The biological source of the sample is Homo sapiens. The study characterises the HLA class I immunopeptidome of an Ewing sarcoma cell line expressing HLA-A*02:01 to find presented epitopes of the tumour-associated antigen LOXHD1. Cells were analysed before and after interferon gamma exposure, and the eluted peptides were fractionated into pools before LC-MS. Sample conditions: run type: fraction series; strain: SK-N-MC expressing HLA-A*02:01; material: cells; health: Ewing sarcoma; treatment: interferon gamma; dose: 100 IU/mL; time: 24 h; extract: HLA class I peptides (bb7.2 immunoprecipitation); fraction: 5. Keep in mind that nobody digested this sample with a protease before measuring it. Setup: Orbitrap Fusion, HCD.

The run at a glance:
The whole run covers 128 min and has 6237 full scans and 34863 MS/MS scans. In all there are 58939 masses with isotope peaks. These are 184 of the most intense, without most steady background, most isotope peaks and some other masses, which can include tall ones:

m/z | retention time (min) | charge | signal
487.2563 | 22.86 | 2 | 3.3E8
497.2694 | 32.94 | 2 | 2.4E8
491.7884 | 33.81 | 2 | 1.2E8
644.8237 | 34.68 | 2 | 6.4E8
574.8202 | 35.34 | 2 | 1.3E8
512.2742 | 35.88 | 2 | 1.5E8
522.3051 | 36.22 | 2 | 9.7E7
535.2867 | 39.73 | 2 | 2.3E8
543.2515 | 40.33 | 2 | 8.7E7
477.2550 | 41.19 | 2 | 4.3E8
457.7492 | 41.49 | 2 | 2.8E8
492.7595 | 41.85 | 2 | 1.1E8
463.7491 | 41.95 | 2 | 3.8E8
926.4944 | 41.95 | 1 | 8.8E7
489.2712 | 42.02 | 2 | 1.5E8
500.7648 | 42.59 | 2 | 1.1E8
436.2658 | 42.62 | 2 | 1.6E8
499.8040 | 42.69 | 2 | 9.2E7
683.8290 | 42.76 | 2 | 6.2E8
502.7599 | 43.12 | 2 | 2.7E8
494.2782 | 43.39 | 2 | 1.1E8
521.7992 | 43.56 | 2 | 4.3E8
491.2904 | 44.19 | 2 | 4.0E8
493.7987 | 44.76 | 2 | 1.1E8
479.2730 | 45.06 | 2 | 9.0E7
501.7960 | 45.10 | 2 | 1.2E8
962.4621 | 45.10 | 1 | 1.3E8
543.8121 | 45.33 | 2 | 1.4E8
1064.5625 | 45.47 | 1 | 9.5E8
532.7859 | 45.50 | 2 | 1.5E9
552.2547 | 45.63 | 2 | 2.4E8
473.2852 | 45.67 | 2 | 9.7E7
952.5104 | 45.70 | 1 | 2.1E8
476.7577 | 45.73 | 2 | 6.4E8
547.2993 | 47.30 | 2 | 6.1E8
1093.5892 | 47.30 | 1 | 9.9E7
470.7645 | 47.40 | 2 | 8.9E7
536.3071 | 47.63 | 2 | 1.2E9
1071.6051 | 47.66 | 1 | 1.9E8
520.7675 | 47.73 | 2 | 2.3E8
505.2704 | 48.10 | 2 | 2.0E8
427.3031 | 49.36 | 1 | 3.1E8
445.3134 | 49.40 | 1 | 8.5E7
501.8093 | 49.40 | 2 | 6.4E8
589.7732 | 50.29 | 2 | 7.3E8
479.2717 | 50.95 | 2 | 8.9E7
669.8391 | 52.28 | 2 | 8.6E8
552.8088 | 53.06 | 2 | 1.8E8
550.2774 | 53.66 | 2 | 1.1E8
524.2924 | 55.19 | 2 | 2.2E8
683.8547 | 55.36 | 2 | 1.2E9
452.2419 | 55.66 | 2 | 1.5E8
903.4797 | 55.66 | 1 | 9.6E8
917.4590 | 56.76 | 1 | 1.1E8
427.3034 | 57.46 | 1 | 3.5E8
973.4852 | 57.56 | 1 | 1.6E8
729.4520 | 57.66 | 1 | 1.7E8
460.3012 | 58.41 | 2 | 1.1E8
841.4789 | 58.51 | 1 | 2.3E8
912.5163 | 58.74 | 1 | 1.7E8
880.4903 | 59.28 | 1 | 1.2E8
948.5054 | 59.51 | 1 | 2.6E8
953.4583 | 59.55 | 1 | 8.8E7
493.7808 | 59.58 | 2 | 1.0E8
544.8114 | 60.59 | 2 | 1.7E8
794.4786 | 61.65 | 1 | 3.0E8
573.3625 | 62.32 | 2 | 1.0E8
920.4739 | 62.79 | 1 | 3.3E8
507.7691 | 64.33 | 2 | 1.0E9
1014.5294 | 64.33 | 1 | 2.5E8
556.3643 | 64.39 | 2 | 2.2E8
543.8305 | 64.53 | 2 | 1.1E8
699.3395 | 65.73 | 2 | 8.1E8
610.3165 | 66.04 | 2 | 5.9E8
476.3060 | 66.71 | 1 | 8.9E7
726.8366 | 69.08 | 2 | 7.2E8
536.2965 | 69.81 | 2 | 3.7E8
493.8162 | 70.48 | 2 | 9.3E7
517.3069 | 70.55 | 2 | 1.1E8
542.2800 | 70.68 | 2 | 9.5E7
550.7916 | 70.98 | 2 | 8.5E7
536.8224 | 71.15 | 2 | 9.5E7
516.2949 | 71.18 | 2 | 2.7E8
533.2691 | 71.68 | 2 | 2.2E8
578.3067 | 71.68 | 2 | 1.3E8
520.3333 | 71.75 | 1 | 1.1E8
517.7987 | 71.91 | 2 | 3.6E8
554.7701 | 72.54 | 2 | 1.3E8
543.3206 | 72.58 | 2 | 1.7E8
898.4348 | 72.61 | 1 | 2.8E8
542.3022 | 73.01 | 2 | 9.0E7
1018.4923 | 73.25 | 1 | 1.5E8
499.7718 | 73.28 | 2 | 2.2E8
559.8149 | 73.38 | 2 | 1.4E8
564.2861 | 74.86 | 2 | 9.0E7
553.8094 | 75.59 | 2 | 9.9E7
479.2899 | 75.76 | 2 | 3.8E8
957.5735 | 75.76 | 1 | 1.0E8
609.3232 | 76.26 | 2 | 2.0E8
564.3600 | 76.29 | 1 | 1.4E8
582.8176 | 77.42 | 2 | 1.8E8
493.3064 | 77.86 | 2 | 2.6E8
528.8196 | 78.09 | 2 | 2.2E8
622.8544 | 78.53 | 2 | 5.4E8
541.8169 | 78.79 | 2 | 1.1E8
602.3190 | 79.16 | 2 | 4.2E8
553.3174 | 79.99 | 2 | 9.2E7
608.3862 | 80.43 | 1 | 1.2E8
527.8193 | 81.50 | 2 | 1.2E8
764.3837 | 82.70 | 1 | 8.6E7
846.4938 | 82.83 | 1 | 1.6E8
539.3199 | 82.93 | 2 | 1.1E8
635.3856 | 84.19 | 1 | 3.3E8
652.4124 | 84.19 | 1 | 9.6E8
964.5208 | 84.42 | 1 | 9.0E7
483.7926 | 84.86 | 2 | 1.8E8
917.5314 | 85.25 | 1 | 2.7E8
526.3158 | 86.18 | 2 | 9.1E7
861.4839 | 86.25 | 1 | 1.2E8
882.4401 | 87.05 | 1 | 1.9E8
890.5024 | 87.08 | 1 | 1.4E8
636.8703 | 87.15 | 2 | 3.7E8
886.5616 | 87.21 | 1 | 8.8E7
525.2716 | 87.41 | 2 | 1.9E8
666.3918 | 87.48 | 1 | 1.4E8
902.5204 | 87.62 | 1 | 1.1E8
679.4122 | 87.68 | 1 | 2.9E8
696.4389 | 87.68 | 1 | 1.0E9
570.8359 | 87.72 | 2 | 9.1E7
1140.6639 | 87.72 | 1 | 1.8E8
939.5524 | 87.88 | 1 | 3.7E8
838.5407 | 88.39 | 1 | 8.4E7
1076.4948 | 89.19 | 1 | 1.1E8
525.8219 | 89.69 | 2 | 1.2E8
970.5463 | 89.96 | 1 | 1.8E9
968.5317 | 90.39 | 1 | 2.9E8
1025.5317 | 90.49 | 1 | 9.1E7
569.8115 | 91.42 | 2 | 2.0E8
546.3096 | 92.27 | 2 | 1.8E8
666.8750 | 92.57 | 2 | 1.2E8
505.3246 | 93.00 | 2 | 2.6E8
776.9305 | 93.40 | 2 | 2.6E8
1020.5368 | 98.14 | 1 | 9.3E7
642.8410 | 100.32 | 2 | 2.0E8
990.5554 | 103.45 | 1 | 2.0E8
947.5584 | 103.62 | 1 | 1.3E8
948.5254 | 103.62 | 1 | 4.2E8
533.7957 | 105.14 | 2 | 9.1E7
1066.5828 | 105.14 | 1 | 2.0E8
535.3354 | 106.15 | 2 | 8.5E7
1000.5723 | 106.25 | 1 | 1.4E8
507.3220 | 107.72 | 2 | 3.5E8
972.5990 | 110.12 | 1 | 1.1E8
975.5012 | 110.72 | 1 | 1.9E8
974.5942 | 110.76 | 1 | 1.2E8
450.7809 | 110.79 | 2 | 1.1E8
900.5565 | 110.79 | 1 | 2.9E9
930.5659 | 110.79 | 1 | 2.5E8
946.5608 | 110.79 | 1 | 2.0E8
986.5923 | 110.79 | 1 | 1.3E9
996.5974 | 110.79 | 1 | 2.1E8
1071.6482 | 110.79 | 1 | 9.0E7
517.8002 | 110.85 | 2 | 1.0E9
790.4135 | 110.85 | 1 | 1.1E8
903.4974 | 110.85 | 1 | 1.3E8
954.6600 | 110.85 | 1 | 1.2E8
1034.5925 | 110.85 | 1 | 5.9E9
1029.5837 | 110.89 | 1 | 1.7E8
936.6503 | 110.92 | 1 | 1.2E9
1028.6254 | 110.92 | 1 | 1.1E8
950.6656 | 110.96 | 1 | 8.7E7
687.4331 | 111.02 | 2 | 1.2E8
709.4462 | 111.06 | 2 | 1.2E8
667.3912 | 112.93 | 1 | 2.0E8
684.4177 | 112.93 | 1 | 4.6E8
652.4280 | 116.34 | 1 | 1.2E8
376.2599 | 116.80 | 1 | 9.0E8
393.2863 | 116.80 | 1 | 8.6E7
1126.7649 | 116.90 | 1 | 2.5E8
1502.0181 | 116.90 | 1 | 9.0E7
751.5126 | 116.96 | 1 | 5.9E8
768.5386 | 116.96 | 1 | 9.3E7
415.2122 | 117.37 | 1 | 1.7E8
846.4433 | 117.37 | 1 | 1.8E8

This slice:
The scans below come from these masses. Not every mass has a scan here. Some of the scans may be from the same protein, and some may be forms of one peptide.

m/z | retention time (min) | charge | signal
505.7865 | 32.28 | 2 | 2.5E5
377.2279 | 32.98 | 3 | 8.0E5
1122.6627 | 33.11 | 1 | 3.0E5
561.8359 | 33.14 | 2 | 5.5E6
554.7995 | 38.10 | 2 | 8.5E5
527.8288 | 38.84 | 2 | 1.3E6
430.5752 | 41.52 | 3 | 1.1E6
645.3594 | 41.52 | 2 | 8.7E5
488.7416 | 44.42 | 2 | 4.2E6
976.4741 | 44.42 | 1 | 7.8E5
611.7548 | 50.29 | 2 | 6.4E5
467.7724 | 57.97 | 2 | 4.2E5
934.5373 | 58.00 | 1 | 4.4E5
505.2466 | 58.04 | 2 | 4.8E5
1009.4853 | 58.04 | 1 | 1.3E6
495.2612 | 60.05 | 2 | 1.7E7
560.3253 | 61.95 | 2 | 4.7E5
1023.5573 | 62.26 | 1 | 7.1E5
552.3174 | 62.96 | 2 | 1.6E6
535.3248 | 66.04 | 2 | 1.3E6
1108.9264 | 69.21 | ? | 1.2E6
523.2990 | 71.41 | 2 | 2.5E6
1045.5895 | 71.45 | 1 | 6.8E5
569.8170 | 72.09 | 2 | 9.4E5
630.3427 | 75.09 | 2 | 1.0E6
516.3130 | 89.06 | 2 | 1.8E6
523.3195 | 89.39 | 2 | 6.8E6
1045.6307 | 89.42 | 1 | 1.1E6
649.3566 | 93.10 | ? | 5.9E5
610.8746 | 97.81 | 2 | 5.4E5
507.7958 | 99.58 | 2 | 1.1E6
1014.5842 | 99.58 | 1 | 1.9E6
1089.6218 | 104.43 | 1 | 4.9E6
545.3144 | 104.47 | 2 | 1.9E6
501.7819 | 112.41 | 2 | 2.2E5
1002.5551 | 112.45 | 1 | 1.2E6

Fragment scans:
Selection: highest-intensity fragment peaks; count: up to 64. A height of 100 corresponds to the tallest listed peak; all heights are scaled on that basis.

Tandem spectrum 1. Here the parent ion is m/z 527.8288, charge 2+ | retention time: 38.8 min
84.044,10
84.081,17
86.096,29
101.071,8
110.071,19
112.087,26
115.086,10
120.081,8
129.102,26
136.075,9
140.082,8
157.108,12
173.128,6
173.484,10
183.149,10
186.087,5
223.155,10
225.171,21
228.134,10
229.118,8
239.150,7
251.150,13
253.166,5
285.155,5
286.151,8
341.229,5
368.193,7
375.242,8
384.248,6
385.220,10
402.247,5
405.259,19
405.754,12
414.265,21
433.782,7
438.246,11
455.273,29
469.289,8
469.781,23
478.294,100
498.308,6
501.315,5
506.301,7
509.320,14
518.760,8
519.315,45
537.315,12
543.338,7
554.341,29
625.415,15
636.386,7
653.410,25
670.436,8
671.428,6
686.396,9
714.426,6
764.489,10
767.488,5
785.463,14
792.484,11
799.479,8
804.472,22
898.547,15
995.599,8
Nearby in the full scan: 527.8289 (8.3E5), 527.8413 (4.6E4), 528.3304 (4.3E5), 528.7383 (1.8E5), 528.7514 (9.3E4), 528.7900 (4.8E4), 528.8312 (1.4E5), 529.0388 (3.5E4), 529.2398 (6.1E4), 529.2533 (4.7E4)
Ion assignments: imm Q-NH3 = 84.044; imm L/I = 86.096; imm Q = 101.071; imm R-NH3 = 112.087; y2-H2O = 228.134; y2-NH3 = 229.118; b2-NH3 = 253.166; internal ANV = 285.155; b3 = 341.229; y3-NH3 = 385.220; y3 = 402.247; b7²⁺ = 405.259; b4-NH3 = 438.246; b4 = 455.273; b8²⁺ = 469.289; y4 = 501.315; p-NH3²⁺ = 519.315; b5-NH3 = 537.315; b5 = 554.341; a6 = 625.415; b6-NH3 = 636.386; b6 = 653.410; y6 = 714.426; y7 = 785.463; b7-NH3 = 792.484; y8 = 898.547
Possible identities:
* RLANVVRQV 99%
Protein: Ran-binding protein 6 (RANBP6, O60518) (or a close relative)

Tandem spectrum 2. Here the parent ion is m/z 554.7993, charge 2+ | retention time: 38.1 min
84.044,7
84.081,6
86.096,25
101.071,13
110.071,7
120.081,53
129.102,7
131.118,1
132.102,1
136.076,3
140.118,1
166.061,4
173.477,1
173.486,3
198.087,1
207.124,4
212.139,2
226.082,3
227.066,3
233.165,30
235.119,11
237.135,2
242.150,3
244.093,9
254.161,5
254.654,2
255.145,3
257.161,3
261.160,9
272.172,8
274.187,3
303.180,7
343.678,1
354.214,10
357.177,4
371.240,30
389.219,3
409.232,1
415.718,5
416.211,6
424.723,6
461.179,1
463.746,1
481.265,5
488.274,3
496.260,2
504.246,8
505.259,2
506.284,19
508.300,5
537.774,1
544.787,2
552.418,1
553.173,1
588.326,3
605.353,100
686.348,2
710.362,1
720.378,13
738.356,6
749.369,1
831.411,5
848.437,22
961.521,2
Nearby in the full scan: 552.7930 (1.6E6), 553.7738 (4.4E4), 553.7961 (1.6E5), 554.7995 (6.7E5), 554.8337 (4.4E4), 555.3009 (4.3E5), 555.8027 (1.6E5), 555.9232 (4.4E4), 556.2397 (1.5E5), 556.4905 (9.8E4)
Ion assignments: imm Q-NH3 = 84.044; imm L/I = 86.096; imm Q = 101.071; imm H = 110.071; imm F = 120.081; internal PH-CO = 207.124; a2 = 233.165; internal PH = 235.119; internal LQ = 242.150; internal QD = 244.093; internal PR = 254.161; y4²⁺ = 254.654; y2-NH3 = 257.161; b2 = 261.160; y2 = 274.187; y5²⁺ = 303.180; y3-NH3 = 354.214; internal LQD = 357.177; y3 = 371.240; b3 = 389.219; y7-H2O²⁺ = 415.718; y7-NH3²⁺ = 416.211; y7²⁺ = 424.723; y8²⁺ = 481.265; internal PHPR = 488.274; b8²⁺ = 496.260; b4 = 504.246; y4 = 508.300; y5-NH3 = 588.326; y5 = 605.353; a6 = 710.362; y6 = 720.378; b6 = 738.356; y7-NH3 = 831.411; y7 = 848.437; y8 = 961.521
Possible identities:
* FLQDPHPRV 99%
Protein: Ran-binding protein 6 (RANBP6, O60518) (or a close relative)

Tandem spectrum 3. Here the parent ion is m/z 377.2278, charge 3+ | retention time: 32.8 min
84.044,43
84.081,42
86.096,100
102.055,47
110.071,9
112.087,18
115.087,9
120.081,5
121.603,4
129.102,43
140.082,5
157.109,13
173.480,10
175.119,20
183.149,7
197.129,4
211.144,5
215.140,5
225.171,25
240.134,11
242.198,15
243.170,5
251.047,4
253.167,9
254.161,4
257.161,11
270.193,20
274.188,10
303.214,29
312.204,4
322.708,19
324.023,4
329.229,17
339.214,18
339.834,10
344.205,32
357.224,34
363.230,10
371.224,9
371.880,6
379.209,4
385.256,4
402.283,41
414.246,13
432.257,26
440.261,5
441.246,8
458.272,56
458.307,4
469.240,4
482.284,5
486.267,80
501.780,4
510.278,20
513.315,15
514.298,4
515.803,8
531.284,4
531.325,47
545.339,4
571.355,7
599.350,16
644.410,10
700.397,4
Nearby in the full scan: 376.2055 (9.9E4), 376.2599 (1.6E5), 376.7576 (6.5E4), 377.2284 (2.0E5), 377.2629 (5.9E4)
Ion assignments: imm E-H2O = 84.044; imm K-NH3 = 84.081; imm L/I = 86.096; imm E = 102.055; imm R-NH3 = 112.087; a2 = 242.198; b2-NH3 = 253.167; y2-NH3 = 257.161; b2 = 270.193; y2 = 274.188; y5²⁺ = 322.708; a3 = 329.229; b3-H2O = 339.214; b3 = 357.224; p-H2O³⁺ = 371.224; y3-NH3 = 385.256; y3 = 402.283; internal EKR = 414.246; a4 = 458.272; b4-NH3 = 469.240; b4 = 486.267; y4-H2O = 513.315; y4-NH3 = 514.298; y4 = 531.325; a5 = 571.355; b5 = 599.350; y5 = 644.410
Possible identities:
* RLSELEKRV 99%
Protein: Centrosomal protein of 295 kDa (CEP295, Q9C0D2)

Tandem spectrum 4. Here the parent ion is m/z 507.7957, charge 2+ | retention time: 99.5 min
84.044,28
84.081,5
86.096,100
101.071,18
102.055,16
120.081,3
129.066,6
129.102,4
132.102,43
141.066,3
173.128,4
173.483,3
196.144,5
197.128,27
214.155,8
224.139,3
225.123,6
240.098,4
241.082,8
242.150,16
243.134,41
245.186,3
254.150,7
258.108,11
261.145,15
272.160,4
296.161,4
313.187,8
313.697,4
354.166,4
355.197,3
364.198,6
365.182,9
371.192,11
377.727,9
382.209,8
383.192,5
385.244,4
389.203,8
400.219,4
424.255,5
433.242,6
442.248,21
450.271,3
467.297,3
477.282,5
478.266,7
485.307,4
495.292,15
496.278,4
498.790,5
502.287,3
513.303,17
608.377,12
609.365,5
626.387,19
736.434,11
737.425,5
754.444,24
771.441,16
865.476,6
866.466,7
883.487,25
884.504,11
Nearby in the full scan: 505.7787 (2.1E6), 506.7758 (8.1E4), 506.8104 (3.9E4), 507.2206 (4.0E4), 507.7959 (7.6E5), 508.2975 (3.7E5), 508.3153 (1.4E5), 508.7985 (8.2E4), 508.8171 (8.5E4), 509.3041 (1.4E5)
Ion assignments: imm E-H2O = 84.044; imm L/I = 86.096; a1 = 101.071; imm E = 102.055; y1 = 132.102; a2 = 214.155; b2-H2O = 224.139; b2-NH3 = 225.123; internal QE-H2O = 240.098; b2 = 242.150; y2-H2O = 243.134; internal LAS-H2O = 254.150; internal QE = 258.108; y2 = 261.145; internal LAS = 272.160; b3-NH3 = 296.161; b3 = 313.187; y3-H2O = 371.192; b4-H2O = 382.209; b4-NH3 = 383.192; internal LASL = 385.244; y3 = 389.203; b4 = 400.219; a5 = 485.307; b5-H2O = 495.292; b5-NH3 = 496.278; p-H2O²⁺ = 498.790; y4 = 502.287; b5 = 513.303; b6-H2O = 608.377; b6-NH3 = 609.365; b6 = 626.387; b7-H2O = 736.434; b7-NH3 = 737.425; b7 = 754.444; b8-H2O = 865.476; b8-NH3 = 866.466; b8 = 883.487
Possible identities:
* QLASLLQEI 99%
Protein: Serine/threonine-protein kinase SMG1 (SMG1, Q96Q15)

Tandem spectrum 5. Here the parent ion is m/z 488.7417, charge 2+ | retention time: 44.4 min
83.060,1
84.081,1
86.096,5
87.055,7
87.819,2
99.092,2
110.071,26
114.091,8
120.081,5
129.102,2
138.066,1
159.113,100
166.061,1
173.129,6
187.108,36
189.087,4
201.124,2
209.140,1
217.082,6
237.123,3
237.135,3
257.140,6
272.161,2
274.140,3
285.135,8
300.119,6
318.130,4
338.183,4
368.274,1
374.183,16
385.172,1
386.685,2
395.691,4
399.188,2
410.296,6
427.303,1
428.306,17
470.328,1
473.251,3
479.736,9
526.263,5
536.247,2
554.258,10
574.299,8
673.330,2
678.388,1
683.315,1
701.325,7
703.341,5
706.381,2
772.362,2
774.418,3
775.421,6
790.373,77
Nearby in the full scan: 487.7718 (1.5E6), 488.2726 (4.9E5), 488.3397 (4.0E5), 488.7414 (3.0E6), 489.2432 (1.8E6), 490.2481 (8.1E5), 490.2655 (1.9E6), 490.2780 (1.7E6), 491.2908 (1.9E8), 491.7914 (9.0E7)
Ion assignments: imm H = 110.071; imm F = 120.081; a2 = 159.113; internal TV-CO = 173.129; b2 = 187.108; internal SE-CO = 189.087; internal TV = 201.124; internal VH-CO = 209.140; internal SE = 217.082; y2 = 237.123; internal VH = 237.135; internal HF-CO = 257.140; b3 = 274.140; internal HF = 285.135; internal SET-H2O = 300.119; internal SET = 318.130; internal TVH = 338.183; y3 = 374.183; b4-H2O = 385.172; y7-H2O²⁺ = 386.685; y7²⁺ = 395.691; y4 = 473.251; p-H2O²⁺ = 479.736; y5 = 574.299; y6 = 703.341; y7-H2O = 772.362; y7 = 790.373
Possible identities:
* SVSETVHFA 99%
Protein: Protein Jumonji (JARID2, Q92833)

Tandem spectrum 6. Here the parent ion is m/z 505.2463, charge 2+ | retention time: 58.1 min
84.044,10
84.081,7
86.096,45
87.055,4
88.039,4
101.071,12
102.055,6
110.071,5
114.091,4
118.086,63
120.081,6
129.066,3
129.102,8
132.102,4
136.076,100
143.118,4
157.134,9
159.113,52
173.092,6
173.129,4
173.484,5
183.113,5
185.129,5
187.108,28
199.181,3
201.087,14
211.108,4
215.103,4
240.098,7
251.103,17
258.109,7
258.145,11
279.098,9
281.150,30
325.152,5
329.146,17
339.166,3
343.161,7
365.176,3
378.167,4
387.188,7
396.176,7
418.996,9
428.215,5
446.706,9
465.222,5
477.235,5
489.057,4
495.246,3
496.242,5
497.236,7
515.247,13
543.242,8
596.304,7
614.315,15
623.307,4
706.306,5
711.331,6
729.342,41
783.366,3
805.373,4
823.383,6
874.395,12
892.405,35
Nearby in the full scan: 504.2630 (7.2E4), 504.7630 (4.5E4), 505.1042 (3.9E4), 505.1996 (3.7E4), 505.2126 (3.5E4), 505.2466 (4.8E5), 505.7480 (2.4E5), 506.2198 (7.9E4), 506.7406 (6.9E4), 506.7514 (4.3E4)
Ion assignments: imm E-H2O = 84.044; imm D = 88.039; imm Q = 101.071; imm E = 102.055; y1 = 118.086; imm Y = 136.076; a2 = 159.113; internal AE-CO = 173.092; b2 = 187.108; internal AE = 201.087; internal VD = 215.103; internal EQ-H2O = 240.098; internal DY-CO = 251.103; internal EQ = 258.109; b3 = 258.145; internal DY = 279.098; y2 = 281.150; internal AEQ = 329.146; internal QVD = 343.161; y3-H2O = 378.167; b4 = 387.188; y3 = 396.176; internal VAEQ = 428.215; y4-H2O = 477.235; y4 = 495.246; p-H2O²⁺ = 496.242; b5-H2O = 497.236; b5 = 515.247; b6-H2O = 596.304; b6 = 614.315; y5 = 623.307; b7-H2O = 711.331; b7 = 729.342; y7-H2O = 805.373; y7 = 823.383; b8-H2O = 874.395; b8 = 892.405
Possible identities:
* SVAEQVDYV 99%
Protein: Serine/threonine-protein kinase SMG1 (SMG1, Q96Q15)

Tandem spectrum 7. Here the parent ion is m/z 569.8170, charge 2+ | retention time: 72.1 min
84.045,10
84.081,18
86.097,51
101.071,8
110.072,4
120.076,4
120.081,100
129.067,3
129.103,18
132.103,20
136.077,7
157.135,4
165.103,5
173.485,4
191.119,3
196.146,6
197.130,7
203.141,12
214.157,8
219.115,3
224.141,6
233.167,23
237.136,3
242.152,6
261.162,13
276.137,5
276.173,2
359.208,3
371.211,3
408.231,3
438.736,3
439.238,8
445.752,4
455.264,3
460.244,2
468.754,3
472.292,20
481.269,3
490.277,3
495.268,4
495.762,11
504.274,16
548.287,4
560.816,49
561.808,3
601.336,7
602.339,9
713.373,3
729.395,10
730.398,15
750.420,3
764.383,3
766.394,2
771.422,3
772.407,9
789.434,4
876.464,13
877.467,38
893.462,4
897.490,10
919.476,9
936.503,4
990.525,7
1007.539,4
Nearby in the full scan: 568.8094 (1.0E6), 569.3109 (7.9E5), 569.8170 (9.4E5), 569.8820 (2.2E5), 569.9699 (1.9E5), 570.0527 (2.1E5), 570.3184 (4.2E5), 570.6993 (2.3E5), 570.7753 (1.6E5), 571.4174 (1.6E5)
Ion assignments: imm Q-NH3 = 84.045; imm K-NH3 = 84.081; imm L/I = 86.097; a1 = 101.071; imm F = 120.081; y1 = 132.103; internal FA-CO = 191.119; y2 = 203.141; a2 = 214.157; internal FA = 219.115; b2-H2O = 224.141; b2 = 242.152; internal QF = 276.137; internal FK = 276.173; b3-H2O = 371.211; b8-NH3²⁺ = 460.244; b8²⁺ = 468.754; b9-H2O²⁺ = 495.268; b9-NH3²⁺ = 495.762; b9²⁺ = 504.274; p-H2O²⁺ = 560.816; y7 = 750.420; b7-H2O = 771.422; b7-NH3 = 772.407; b7 = 789.434; y8 = 897.490; b8-NH3 = 919.476; b8 = 936.503; b9 = 1007.539
Possible identities:
* QLFKGSQFAI 99%
Protein: Mitochondrial import receptor subunit TOM7 homolog (TOMM7, Q9P0U1)
Another precursor seems to contribute: FLFQEPRSI/2 at m/z 568.81, with b2 = 261.162; b3 = 408.231; y4 = 472.292; y5 = 601.336; y6 = 729.395; y7 = 876.464

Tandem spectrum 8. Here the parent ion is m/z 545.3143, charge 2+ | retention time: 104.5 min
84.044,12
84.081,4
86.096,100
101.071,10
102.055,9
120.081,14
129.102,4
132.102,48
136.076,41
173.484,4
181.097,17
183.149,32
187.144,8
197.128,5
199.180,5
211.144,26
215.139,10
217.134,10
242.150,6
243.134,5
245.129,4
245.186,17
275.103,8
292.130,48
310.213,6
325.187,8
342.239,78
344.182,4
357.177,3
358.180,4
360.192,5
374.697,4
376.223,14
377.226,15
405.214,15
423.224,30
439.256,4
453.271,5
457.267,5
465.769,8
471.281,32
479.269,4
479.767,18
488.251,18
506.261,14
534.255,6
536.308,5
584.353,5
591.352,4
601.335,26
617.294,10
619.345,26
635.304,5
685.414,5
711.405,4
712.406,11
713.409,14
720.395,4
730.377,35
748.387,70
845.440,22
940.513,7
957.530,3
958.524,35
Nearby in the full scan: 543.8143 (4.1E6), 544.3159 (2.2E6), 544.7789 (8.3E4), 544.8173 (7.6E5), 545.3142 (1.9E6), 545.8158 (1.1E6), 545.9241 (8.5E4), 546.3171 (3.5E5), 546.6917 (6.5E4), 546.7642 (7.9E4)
Ion assignments: imm E-H2O = 84.044; imm L/I = 86.096; imm Q = 101.071; imm E = 102.055; y1 = 132.102; imm Y = 136.076; internal PL-CO = 183.149; internal LT-CO = 187.144; internal LT-H2O = 197.128; internal PL = 211.144; internal LT = 215.139; internal QL = 242.150; internal IE = 243.134; y2 = 245.186; b2-NH3 = 275.103; b2 = 292.130; y3 = 342.239; internal TIE = 344.182; b3 = 405.214; y4-H2O = 453.271; internal LTIE = 457.267; y4 = 471.281; b4-H2O = 488.251; b4 = 506.261; p-H2O²⁺ = 536.308; a5 = 591.352; b5-H2O = 601.335; b5 = 619.345; y6 = 685.414; a6 = 720.395; b6-H2O = 730.377; b6 = 748.387; b7 = 845.440; b8-H2O = 940.513; b8 = 958.524
Possible identities:
* YQLTIEPLL 99%
Protein: DNA replication factor Cdt1 (CDT1, Q9H211)

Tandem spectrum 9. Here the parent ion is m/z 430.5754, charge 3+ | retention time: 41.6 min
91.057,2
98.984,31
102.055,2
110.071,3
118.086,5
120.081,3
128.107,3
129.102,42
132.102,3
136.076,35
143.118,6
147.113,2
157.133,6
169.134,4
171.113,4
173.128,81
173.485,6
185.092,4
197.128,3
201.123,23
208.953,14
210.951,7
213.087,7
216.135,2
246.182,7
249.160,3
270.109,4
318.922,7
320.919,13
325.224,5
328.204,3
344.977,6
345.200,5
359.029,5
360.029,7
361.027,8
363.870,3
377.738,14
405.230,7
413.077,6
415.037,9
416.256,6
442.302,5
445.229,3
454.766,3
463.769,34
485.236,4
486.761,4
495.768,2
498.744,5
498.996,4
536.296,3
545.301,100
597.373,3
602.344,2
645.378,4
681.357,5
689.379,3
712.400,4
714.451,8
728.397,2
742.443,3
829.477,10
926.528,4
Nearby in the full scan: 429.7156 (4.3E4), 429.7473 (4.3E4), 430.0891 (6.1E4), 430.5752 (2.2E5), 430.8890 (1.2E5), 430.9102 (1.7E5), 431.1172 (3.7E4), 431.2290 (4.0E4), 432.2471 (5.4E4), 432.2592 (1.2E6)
Ion assignments: y1 = 118.086; imm Y = 136.076; internal PV-CO = 169.134; y3²⁺ = 173.128; internal PD-CO = 185.092; internal PV = 197.128; b2 = 201.123; internal PD = 213.087; internal SK = 216.135; y2 = 246.182; internal PDG = 270.109; internal KPV = 325.224; y10³⁺ = 363.870; y4 = 442.302; y9-H2O²⁺ = 454.766; y9²⁺ = 463.769; internal PDGSK = 485.236; y10-H2O²⁺ = 536.296; y10²⁺ = 545.301; y7 = 714.451; y8 = 829.477; y9 = 926.528
Possible identities:
* SLYPDGSKPVKV 99%
Protein: Transgelin (TAGLN, Q01995)

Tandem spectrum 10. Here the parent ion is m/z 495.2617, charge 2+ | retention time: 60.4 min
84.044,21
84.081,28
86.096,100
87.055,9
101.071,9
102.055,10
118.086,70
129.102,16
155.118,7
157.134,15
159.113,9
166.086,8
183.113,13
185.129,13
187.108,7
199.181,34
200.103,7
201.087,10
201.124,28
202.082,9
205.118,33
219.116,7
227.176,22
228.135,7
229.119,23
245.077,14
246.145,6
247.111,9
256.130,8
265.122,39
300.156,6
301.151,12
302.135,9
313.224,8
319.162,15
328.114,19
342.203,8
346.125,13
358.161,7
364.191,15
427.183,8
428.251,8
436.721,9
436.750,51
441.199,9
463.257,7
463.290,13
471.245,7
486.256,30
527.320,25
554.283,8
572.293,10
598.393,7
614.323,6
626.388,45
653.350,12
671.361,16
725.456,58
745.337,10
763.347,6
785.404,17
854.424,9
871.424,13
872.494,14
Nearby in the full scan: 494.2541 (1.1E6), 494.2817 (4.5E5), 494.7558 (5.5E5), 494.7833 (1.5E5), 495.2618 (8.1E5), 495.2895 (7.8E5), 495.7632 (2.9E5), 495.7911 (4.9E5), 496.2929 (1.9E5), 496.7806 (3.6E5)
Ion assignments: imm E-H2O = 84.044; imm L/I = 86.096; imm N = 87.055; imm E = 102.055; y1 = 118.086; y2-H2O = 187.108; a2 = 199.181; y2 = 205.118; b2 = 227.176; y3-H2O = 301.151; y3-NH3 = 302.135; y3 = 319.162; internal DET-H2O = 328.114; b3 = 342.203; internal DET = 346.125; internal LDE = 358.161; b4 = 471.245; p-H2O²⁺ = 486.256; b5-H2O = 554.283; b5 = 572.293; b6-H2O = 653.350; b6 = 671.361; y7-H2O = 745.337; y7 = 763.347; b7 = 785.404; b8-H2O = 854.424
Possible identities:
* ILDETVNSV 99%
Protein: Ran-binding protein 6 (RANBP6, O60518)

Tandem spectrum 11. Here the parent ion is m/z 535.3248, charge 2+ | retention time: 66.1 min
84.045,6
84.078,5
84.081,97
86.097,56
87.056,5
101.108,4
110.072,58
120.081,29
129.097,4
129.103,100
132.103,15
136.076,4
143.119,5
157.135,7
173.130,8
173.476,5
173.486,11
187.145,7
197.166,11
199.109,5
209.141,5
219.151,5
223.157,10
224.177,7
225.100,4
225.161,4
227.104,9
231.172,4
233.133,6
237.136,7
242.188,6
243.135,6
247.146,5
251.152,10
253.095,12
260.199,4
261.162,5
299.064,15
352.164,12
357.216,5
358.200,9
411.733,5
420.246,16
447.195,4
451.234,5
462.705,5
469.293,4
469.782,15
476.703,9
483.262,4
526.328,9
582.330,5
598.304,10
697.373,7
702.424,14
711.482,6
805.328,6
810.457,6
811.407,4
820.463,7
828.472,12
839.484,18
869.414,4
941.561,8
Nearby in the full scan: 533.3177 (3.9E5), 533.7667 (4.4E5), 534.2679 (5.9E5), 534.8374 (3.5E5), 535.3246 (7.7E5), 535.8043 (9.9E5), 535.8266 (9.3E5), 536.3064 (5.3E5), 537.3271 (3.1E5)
Ion assignments: imm K-NH3 = 84.081; imm L/I = 86.097; a1 = 101.108; imm H = 110.072; imm F = 120.081; y1 = 132.103; b2-H2O = 224.177; b2-NH3 = 225.161; y2 = 231.172; b2 = 242.188; internal VDH = 352.164; b7-NH3²⁺ = 411.733; b7²⁺ = 420.246; internal VVDH = 451.234; b8²⁺ = 469.782; y4 = 483.262; p-H2O²⁺ = 526.328; y5 = 582.330; b6 = 702.424; y7-H2O = 810.457; y7 = 828.472; b7 = 839.484; y8 = 941.561
Possible identities:
* KLFVVDHVI 99%
Protein: Ubiquitin carboxyl-terminal hydrolase 48 (USP48, Q86UV5)

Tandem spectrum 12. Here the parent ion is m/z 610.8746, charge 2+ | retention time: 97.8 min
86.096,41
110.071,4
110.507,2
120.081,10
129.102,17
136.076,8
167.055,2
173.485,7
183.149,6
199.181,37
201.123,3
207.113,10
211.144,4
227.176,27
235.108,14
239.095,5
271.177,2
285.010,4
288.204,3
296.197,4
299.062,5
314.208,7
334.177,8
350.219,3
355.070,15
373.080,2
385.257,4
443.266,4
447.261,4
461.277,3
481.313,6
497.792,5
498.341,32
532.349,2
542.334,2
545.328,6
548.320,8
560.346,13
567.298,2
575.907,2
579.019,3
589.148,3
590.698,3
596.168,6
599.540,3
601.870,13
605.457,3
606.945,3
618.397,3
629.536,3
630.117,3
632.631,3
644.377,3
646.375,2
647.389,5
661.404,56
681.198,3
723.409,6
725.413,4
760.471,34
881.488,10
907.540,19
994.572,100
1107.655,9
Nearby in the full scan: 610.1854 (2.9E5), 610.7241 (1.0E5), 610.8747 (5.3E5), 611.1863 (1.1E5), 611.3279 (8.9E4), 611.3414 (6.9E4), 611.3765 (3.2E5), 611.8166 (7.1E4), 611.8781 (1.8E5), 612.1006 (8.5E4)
Ion assignments: imm L/I = 86.096; imm F = 120.081; imm Y = 136.076; internal PI-CO = 183.149; a2 = 199.181; internal LS = 201.123; internal SF-CO = 207.113; internal PI = 211.144; b2 = 227.176; internal SF = 235.108; y2-NH3 = 271.177; y2 = 288.204; b3-H2O = 296.197; b3 = 314.208; internal SFV = 334.177; b4-H2O = 443.266; internal LSFV = 447.261; b4 = 461.277; y4-NH3 = 481.313; y8²⁺ = 497.792; y4 = 498.341; a5 = 532.349; b5-H2O = 542.334; b9²⁺ = 545.328; b5 = 560.346; p-H2O²⁺ = 601.870; y5-NH3 = 644.377; y5 = 661.404; b6 = 723.409; y6 = 760.471; y7 = 907.540; y8 = 994.572; y9 = 1107.655
Possible identities:
* ILSFVYPIRL 99%
Protein: Long-chain fatty acid transport protein 4 (SLC27A4, Q6P1M0)

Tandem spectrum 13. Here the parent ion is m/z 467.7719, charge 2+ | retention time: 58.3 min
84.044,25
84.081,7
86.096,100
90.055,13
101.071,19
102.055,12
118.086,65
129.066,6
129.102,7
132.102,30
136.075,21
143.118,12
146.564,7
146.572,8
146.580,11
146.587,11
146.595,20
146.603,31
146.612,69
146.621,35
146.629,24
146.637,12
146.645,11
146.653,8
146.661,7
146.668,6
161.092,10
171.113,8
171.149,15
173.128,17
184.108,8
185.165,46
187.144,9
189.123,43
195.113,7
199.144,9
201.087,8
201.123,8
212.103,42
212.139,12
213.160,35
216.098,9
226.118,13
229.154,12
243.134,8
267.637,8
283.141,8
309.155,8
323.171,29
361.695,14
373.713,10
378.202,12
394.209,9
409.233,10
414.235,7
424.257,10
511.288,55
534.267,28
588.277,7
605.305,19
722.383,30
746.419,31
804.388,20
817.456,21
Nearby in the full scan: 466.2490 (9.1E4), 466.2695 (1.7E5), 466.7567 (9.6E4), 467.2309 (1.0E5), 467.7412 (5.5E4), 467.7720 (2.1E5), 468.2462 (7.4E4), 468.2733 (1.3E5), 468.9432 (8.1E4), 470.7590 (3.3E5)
Ion assignments: imm Q-NH3 = 84.044; imm L/I = 86.096; imm Q = 101.071; y1 = 118.086; y2-H2O = 171.113; a2 = 185.165; y2 = 189.123; b2 = 213.160; internal PNP = 309.155; internal PPQ = 323.171; internal PPQA = 394.209; y4 = 414.235; b4 = 424.257; y5 = 511.288; internal PNPPQ = 534.267; internal PNPPQA = 605.305; y7 = 722.383; b7 = 746.419; b8 = 817.456
Possible identities:
* VLPNPPQAV 99%
Protein: Spindle and kinetochore-associated protein 3 (SKA3, Q8IX90)

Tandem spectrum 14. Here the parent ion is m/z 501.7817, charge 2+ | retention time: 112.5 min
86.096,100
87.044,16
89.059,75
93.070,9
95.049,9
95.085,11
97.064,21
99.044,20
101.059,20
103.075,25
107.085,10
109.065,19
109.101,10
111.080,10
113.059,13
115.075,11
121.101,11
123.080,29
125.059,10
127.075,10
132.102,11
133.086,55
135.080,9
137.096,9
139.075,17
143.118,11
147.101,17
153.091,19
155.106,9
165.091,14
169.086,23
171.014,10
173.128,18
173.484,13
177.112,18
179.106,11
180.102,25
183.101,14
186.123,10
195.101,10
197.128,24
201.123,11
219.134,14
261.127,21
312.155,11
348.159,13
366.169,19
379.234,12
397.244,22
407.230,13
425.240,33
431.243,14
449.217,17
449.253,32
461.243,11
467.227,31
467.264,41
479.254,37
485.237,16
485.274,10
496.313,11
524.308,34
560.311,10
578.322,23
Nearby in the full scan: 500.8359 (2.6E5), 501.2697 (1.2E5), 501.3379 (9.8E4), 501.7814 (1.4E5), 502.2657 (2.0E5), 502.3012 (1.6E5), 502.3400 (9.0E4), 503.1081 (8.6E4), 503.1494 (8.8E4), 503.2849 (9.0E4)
Ion assignments: imm L/I = 86.096; y1 = 132.102; a2 = 197.128; y2-H2O = 201.123; y2 = 219.134; b3 = 312.155; y3-H2O = 348.159; y3 = 366.169; a4 = 397.244; b4-H2O = 407.230; b4 = 425.240; y4-H2O = 461.243; y4 = 479.254; a5 = 496.313; b5 = 524.308; y5-H2O = 560.311; y5 = 578.322
Possible identities:
* [-17.0265]-QLSLVLM[+15.9949]SL 99%
Protein: Small integral membrane protein 30 (SMIM30, A4D0T7)

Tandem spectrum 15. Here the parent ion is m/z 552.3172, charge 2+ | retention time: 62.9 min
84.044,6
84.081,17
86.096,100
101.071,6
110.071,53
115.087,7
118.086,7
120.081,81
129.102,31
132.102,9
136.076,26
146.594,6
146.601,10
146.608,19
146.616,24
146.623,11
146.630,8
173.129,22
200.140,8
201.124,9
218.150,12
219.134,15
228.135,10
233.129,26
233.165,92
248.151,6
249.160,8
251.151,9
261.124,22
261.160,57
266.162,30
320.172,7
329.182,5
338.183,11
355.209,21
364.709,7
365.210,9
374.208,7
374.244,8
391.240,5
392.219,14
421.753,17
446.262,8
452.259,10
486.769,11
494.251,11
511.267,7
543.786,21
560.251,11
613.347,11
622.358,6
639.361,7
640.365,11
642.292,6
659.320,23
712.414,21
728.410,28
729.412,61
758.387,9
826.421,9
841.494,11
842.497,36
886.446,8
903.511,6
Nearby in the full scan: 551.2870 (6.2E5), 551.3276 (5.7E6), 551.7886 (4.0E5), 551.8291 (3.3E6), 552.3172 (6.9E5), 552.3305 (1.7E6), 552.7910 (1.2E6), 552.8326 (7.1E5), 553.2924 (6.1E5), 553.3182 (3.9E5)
Ion assignments: imm K-NH3 = 84.081; imm L/I = 86.096; imm H = 110.071; imm F = 120.081; y1 = 132.102; imm Y = 136.076; a2 = 173.129; b2 = 201.124; b3-H2O = 320.172; b3 = 338.183; y3-H2O = 374.208; y3 = 392.219; y7²⁺ = 452.259; b8²⁺ = 486.769; b5 = 613.347; b6 = 712.414; y7 = 903.511
Possible identities:
* SIHKFVPYL 99%
Protein: Inosine-5'-monophosphate dehydrogenase 2 (IMPDH2, P12268)
Another precursor seems to contribute: NLM[+15.9949]NAVVQTV/2 at m/z 552.79, with y1 = 118.086; y2 = 219.134; b2 = 228.135; y4 = 446.262; b5 = 560.251; b6 = 659.320; b7 = 758.387; b8 = 886.446

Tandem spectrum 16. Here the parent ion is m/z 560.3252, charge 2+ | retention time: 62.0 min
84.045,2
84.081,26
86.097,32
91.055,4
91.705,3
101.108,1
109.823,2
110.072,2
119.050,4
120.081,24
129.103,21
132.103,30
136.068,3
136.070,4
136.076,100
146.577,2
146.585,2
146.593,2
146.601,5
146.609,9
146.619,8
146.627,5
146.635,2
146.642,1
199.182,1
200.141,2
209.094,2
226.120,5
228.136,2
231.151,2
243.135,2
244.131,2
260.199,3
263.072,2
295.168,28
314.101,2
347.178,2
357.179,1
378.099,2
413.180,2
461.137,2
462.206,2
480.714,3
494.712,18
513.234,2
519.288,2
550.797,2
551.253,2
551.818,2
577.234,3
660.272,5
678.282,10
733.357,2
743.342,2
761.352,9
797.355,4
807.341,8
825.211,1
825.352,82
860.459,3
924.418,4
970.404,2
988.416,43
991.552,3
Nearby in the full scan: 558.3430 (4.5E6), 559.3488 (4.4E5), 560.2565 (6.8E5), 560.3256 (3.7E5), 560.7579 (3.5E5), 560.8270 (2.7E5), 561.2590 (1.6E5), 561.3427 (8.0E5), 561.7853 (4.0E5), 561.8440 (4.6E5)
Ion assignments: imm E-H2O = 84.045; imm K-NH3 = 84.081; imm L/I = 86.097; a1 = 101.108; imm F = 120.081; y1 = 132.103; b2-NH3 = 226.120; y2 = 260.199; p-NH3²⁺ = 551.818; b7 = 860.459; y8 = 991.552
Possible identities:
* KNIELFDKL 98%
Protein: BTB/POZ domain-containing adapter for CUL3-mediated RhoA degradation protein 3 (KCTD10, Q9H3F6) (or a close relative)
Another precursor seems to contribute: KAM[+15.9949]DDTFYL/2 at m/z 560.26, with b2 = 200.141; y2 = 295.168; b3 = 347.178; b4 = 462.206; b5 = 577.234; b6 = 678.282; b7 = 825.352; b8 = 988.416

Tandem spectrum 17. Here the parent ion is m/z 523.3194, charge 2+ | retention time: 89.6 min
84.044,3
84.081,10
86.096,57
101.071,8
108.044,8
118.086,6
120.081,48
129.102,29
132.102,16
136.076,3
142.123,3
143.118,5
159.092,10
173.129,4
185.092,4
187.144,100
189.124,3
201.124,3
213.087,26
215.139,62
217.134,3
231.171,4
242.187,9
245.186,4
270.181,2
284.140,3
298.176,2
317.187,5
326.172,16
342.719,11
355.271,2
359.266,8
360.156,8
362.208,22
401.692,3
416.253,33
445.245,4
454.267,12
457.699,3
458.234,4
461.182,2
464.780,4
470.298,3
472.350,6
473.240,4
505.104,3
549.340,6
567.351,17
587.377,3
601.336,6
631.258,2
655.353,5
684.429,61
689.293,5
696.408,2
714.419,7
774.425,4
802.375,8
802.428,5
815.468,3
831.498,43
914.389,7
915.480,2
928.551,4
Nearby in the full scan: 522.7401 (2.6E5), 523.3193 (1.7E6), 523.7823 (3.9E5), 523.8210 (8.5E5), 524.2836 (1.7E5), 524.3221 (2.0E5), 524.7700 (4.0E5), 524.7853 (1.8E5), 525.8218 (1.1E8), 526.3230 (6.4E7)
Ion assignments: imm K-NH3 = 84.081; imm L/I = 86.096; y1 = 118.086; imm F = 120.081; internal PD-CO = 185.092; a2 = 187.144; internal PD = 213.087; b2 = 215.139; y2 = 231.171; internal IK = 242.187; internal PDI = 326.172; y6²⁺ = 342.719; internal IKI = 355.271; y3 = 359.266; internal FPD = 360.156; b3 = 362.208; y7²⁺ = 416.253; internal PDIK = 454.267; b8²⁺ = 464.780; internal DIKI = 470.298; y4 = 472.350; internal LFPD = 473.240; internal PDIKI = 567.351; y5 = 587.377; y6 = 684.429; b7 = 815.468; y7 = 831.498; b8 = 928.551
Possible identities:
* TLFPDIKIV 99%
Protein: Calsyntenin-2 (CLSTN2, Q9H4D0)

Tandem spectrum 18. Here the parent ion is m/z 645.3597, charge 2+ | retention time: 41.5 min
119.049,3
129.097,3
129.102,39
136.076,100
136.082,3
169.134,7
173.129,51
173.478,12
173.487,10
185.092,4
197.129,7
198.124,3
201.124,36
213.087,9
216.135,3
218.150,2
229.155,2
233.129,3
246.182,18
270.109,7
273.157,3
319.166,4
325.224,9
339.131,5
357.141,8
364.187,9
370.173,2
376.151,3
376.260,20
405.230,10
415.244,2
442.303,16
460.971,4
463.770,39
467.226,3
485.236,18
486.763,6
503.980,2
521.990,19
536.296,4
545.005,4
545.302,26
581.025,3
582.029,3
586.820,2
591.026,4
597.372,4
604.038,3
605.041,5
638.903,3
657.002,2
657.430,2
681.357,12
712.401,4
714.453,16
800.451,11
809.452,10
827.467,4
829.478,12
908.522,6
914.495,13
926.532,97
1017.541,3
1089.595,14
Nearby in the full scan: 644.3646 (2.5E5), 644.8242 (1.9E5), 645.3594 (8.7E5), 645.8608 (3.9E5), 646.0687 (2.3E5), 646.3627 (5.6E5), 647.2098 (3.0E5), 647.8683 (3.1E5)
Same neutral mass as scan 9, at another charge and at about the same time. Recurring here: that scan's b2, y2, y4, y7, y8, y9, y9²⁺ and y10²⁺.
Ion assignments: imm Y = 136.076; internal PV-CO = 169.134; a2 = 173.129; internal PD-CO = 185.092; internal PV = 197.129; internal SK-H2O = 198.124; b2 = 201.124; internal PD = 213.087; internal SK = 216.135; y2-NH3 = 229.155; y2 = 246.182; internal PDG = 270.109; internal GSK = 273.157; internal KPV = 325.224; internal PDGS = 357.141; b3 = 364.187; internal YPD = 376.151; y8²⁺ = 415.244; y4 = 442.303; y9²⁺ = 463.770; internal PDGSK = 485.236; y10-H2O²⁺ = 536.296; y10²⁺ = 545.302; b11²⁺ = 586.820; y6 = 657.430; y7 = 714.453; y8 = 829.478; y9-H2O = 908.522; y9 = 926.532; y10 = 1089.595
Possible identities:
* SLYPDGSKPVKV 99%
Protein: Transgelin (TAGLN, Q01995)

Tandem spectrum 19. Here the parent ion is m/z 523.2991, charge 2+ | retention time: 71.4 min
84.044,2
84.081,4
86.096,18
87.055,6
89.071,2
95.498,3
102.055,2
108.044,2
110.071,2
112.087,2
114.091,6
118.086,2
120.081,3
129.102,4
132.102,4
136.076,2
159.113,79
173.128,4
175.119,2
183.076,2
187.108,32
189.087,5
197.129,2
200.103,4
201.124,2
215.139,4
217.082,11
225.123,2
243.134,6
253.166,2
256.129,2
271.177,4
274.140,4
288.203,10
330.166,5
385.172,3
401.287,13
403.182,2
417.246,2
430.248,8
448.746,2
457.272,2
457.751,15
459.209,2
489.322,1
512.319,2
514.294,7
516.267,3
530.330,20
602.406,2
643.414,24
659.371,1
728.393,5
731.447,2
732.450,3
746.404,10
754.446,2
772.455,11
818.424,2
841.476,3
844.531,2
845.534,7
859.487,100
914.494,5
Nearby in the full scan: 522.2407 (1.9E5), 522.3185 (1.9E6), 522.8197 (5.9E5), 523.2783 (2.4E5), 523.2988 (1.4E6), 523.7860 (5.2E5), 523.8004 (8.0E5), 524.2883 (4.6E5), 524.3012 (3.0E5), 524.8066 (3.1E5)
Ion assignments: imm E-H2O = 84.044; imm L/I = 86.096; imm E = 102.055; imm R-NH3 = 112.087; y1-H2O = 114.091; y1 = 132.102; a2 = 159.113; b2 = 187.108; internal SE-CO = 189.087; internal EL-CO = 215.139; internal SE = 217.082; internal EL-H2O = 225.123; internal EL = 243.134; b3-H2O = 256.129; y2-NH3 = 271.177; b3 = 274.140; y2 = 288.203; internal SEL = 330.166; b4-H2O = 385.172; y3 = 401.287; b4 = 403.182; y7²⁺ = 430.248; b8-H2O²⁺ = 448.746; b8²⁺ = 457.751; internal SELE = 459.209; y4-H2O = 512.319; p-H2O²⁺ = 514.294; b5 = 516.267; y4 = 530.330; y5 = 643.414; y6-H2O = 754.446; y6 = 772.455; y7-H2O = 841.476; y7 = 859.487; b8 = 914.494
Possible identities:
* SVSELELRL 99%
Protein: Serine/threonine-protein kinase SMG1 (SMG1, Q96Q15)

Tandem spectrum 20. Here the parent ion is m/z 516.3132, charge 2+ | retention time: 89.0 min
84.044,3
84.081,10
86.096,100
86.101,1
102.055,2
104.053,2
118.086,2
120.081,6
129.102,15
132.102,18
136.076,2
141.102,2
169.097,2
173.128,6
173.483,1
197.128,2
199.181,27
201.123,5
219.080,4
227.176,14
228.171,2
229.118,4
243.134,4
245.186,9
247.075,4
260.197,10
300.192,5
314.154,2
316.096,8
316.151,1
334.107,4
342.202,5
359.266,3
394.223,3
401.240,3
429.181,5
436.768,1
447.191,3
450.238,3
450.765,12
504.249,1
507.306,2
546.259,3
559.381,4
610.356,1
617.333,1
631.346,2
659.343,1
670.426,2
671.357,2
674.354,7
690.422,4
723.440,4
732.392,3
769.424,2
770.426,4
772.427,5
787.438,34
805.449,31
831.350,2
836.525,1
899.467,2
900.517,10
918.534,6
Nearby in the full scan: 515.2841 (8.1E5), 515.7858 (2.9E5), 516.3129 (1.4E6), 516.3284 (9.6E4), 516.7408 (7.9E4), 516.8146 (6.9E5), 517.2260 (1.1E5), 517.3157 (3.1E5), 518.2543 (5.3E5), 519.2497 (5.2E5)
Ion assignments: imm K-NH3 = 84.081; imm L/I = 86.096; imm M = 104.053; y1 = 132.102; internal SL-CO = 173.128; a2 = 199.181; internal SL = 201.123; internal MS = 219.080; b2 = 227.176; internal VK = 228.171; internal LD = 229.118; internal DM = 247.075; y2 = 260.197; internal SLV = 300.192; internal DMS-H2O = 316.096; internal DMS = 334.107; b3 = 342.202; y3 = 359.266; y7-H2O²⁺ = 394.223; internal LDMS = 447.191; b8²⁺ = 450.765; p-H2O²⁺ = 507.306; y5 = 559.381; y6 = 690.422; b7 = 772.427; y7-H2O = 787.438; y7 = 805.449; b8 = 900.517; y8 = 918.534
Possible identities:
* LLDMSLVKL 99%
Protein: Cell division cycle-associated protein 4 (CDCA4, Q9BXL8)

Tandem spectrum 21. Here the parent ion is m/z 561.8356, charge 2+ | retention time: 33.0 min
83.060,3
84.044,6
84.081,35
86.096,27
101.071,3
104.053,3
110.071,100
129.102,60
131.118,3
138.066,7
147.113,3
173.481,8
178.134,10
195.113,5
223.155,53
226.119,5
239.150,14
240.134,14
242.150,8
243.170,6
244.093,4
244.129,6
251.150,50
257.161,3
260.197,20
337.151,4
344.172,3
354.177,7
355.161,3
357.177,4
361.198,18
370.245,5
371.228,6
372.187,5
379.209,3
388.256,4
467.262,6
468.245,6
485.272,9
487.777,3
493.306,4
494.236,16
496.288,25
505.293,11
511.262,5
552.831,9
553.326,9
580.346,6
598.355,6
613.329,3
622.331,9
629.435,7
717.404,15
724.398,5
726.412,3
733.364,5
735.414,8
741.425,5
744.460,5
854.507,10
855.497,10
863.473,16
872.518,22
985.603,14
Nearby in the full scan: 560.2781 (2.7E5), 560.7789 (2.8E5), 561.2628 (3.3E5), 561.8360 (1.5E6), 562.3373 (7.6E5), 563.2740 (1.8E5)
Ion assignments: imm Q-NH3 = 84.044; imm K-NH3 = 84.081; imm L/I = 86.096; imm Q = 101.071; imm H = 110.071; a2 = 223.155; internal LQ = 242.150; y2-NH3 = 243.170; internal QD = 244.093; internal DK = 244.129; b2 = 251.150; internal QK = 257.161; y2 = 260.197; internal LQD = 357.177; b3-H2O = 361.198; y3-H2O = 370.245; y3-NH3 = 371.228; internal QDK = 372.187; b3 = 379.209; y3 = 388.256; internal LQDK = 485.272; b8-NH3²⁺ = 487.777; y8²⁺ = 493.306; b4 = 494.236; b8²⁺ = 496.288; p-H2O²⁺ = 552.831; p-NH3²⁺ = 553.326; b5 = 622.331; y5 = 629.435; b6-H2O = 717.404; b6 = 735.414; y6 = 744.460; y7-H2O = 854.507; y7-NH3 = 855.497; b7 = 863.473; y7 = 872.518; y8 = 985.603
Possible identities:
* HLQDKIQKL 99%
Protein: SAP30-binding protein (SAP30BP, Q9UHR5)

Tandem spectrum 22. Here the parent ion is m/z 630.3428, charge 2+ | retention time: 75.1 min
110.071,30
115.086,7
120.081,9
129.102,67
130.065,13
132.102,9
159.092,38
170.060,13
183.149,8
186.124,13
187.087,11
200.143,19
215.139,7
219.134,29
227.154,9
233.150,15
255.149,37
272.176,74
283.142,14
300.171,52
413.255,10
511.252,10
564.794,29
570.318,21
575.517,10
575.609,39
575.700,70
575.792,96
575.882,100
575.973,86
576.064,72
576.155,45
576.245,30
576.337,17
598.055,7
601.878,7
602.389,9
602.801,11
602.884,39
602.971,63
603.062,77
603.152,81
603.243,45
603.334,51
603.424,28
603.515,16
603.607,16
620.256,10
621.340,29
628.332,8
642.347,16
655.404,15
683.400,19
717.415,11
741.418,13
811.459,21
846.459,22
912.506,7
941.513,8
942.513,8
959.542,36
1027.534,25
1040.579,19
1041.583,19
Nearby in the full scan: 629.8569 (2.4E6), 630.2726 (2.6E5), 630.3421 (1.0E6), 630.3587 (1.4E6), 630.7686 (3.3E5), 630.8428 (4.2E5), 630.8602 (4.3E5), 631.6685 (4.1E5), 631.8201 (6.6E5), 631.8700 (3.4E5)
Ion assignments: y1 = 132.102; imm W = 159.092; y2-H2O = 215.139; y2 = 233.150; b9²⁺ = 564.794; b4 = 570.318; p-H2O²⁺ = 621.340; a5 = 655.404; b5 = 683.400; b6 = 811.459; b7 = 912.506; b8 = 1027.534
Possible identities:
* RLWNIQTDTL 90%
Protein: Polycomb protein EED (EED, O75530)
Another precursor seems to contribute: WLIEDGKVVTV/2 at m/z 629.86, with y2 = 219.134; b2 = 300.171; b3 = 413.255; y6 = 602.389; y7 = 717.415; y8 = 846.459; b8 = 941.513; y9 = 959.542; b9 = 1040.579

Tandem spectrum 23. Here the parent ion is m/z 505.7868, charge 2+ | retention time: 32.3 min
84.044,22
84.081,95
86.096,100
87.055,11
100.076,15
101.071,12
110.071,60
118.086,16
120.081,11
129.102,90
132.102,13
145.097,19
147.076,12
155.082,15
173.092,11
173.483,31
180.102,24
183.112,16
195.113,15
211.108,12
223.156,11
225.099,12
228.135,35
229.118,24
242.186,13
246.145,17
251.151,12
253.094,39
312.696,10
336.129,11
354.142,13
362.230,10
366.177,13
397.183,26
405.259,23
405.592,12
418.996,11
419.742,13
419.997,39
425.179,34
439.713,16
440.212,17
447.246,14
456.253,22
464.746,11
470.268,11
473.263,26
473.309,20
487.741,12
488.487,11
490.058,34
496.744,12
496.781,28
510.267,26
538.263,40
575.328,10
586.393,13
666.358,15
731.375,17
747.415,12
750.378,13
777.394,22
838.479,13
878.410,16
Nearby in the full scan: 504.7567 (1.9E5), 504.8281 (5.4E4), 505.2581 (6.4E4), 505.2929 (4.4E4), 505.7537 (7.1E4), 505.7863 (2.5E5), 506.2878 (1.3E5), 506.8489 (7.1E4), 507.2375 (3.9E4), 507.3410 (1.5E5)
Ion assignments: imm Q-NH3 = 84.044; imm K-NH3 = 84.081; imm L/I = 86.096; y1-H2O = 100.076; imm Q = 101.071; imm H = 110.071; y1 = 118.086; a2 = 145.097; b2-H2O = 155.082; b2 = 173.092; y2-H2O = 228.135; y2-NH3 = 229.118; y2 = 246.145; internal TDH-H2O = 336.129; internal TDH = 354.142; y6²⁺ = 362.230; internal DHI = 366.177; a4 = 397.183; y7²⁺ = 419.742; b4 = 425.179; b8²⁺ = 447.246; y8²⁺ = 470.268; y4 = 473.309; p-H2O²⁺ = 496.781; a5 = 510.267; b5 = 538.263; y5 = 586.393; b6 = 666.358; b7-H2O = 747.415; y7 = 838.479
Possible identities:
* ATDHIKVQV 99%
Protein: PIN2/TERF1-interacting telomerase inhibitor 1 (PINX1, Q96BK5)

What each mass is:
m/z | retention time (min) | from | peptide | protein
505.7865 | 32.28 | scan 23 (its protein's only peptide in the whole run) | ATDHIKVQV | PINX1 (rests on one peptide)
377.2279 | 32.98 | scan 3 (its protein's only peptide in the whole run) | RLSELEKRV | CEP295 (rests on one peptide)
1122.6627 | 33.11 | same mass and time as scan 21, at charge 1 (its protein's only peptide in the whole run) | HLQDKIQKL | SAP30BP (rests on one peptide)
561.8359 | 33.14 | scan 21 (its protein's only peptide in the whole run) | HLQDKIQKL | SAP30BP (rests on one peptide)
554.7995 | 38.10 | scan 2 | FLQDPHPRV | RANBP6 (or a close relative)
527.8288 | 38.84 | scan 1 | RLANVVRQV | RANBP6 (or a close relative)
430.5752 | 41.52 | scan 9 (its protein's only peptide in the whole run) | SLYPDGSKPVKV | TAGLN (rests on one peptide)
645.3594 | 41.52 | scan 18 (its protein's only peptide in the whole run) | SLYPDGSKPVKV | TAGLN (rests on one peptide)
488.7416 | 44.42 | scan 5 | SVSETVHFA | JARID2
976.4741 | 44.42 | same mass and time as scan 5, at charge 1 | SVSETVHFA | JARID2
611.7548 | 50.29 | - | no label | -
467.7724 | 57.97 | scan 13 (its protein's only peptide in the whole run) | VLPNPPQAV | SKA3 (rests on one peptide)
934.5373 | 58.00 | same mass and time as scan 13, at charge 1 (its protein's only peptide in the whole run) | VLPNPPQAV | SKA3 (rests on one peptide)
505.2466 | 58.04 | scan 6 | SVAEQVDYV | SMG1
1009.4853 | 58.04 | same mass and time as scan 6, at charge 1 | SVAEQVDYV | SMG1
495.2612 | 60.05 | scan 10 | ILDETVNSV | RANBP6
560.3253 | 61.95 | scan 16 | KNIELFDKL | KCTD10 (or a close relative)
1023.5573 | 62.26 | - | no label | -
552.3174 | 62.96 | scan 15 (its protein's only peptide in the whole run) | SIHKFVPYL | IMPDH2 (rests on one peptide)
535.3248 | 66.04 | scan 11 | KLFVVDHVI | USP48
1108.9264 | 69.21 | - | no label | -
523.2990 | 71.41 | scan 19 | SVSELELRL | SMG1
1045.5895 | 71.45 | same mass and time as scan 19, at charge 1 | SVSELELRL | SMG1
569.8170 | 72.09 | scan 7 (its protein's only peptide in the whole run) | QLFKGSQFAI | TOMM7 (rests on one peptide)
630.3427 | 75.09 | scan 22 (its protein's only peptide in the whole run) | RLWNIQTDTL | EED (rests on one peptide)
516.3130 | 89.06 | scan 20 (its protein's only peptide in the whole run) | LLDMSLVKL | CDCA4 (rests on one peptide)
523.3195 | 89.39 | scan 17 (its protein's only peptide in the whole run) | TLFPDIKIV | CLSTN2 (rests on one peptide)
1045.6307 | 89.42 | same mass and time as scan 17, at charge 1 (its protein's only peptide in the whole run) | TLFPDIKIV | CLSTN2 (rests on one peptide)
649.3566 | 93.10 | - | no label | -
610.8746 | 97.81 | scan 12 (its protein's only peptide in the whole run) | ILSFVYPIRL | SLC27A4 (rests on one peptide)
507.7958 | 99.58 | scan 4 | QLASLLQEI | SMG1
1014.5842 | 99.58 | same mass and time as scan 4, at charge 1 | QLASLLQEI | SMG1
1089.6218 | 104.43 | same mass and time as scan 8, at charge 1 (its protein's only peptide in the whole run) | YQLTIEPLL | CDT1 (rests on one peptide)
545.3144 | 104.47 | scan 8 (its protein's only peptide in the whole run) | YQLTIEPLL | CDT1 (rests on one peptide)
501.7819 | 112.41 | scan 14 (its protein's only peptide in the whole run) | [-17.0265]-QLSLVLM[+15.9949]SL | SMIM30 (rests on one peptide)
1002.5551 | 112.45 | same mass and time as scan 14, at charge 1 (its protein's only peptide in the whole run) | [-17.0265]-QLSLVLM[+15.9949]SL | SMIM30 (rests on one peptide)

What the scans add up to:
- Scans 1, 2 and 10: 3 peptides of Ran-binding protein 6 (RANBP6, O60518). These scans cover residues 404-412, 415-423 and 1068-1076 of its 1105 residues. 2 of the peptides could also come from a close relative.
- Scans 4, 6 and 19: 3 peptides of Serine/threonine-protein kinase SMG1 (SMG1, Q96Q15). These scans cover residues 2578-2586, 3346-3354 and 3632-3640 of its 3661 residues.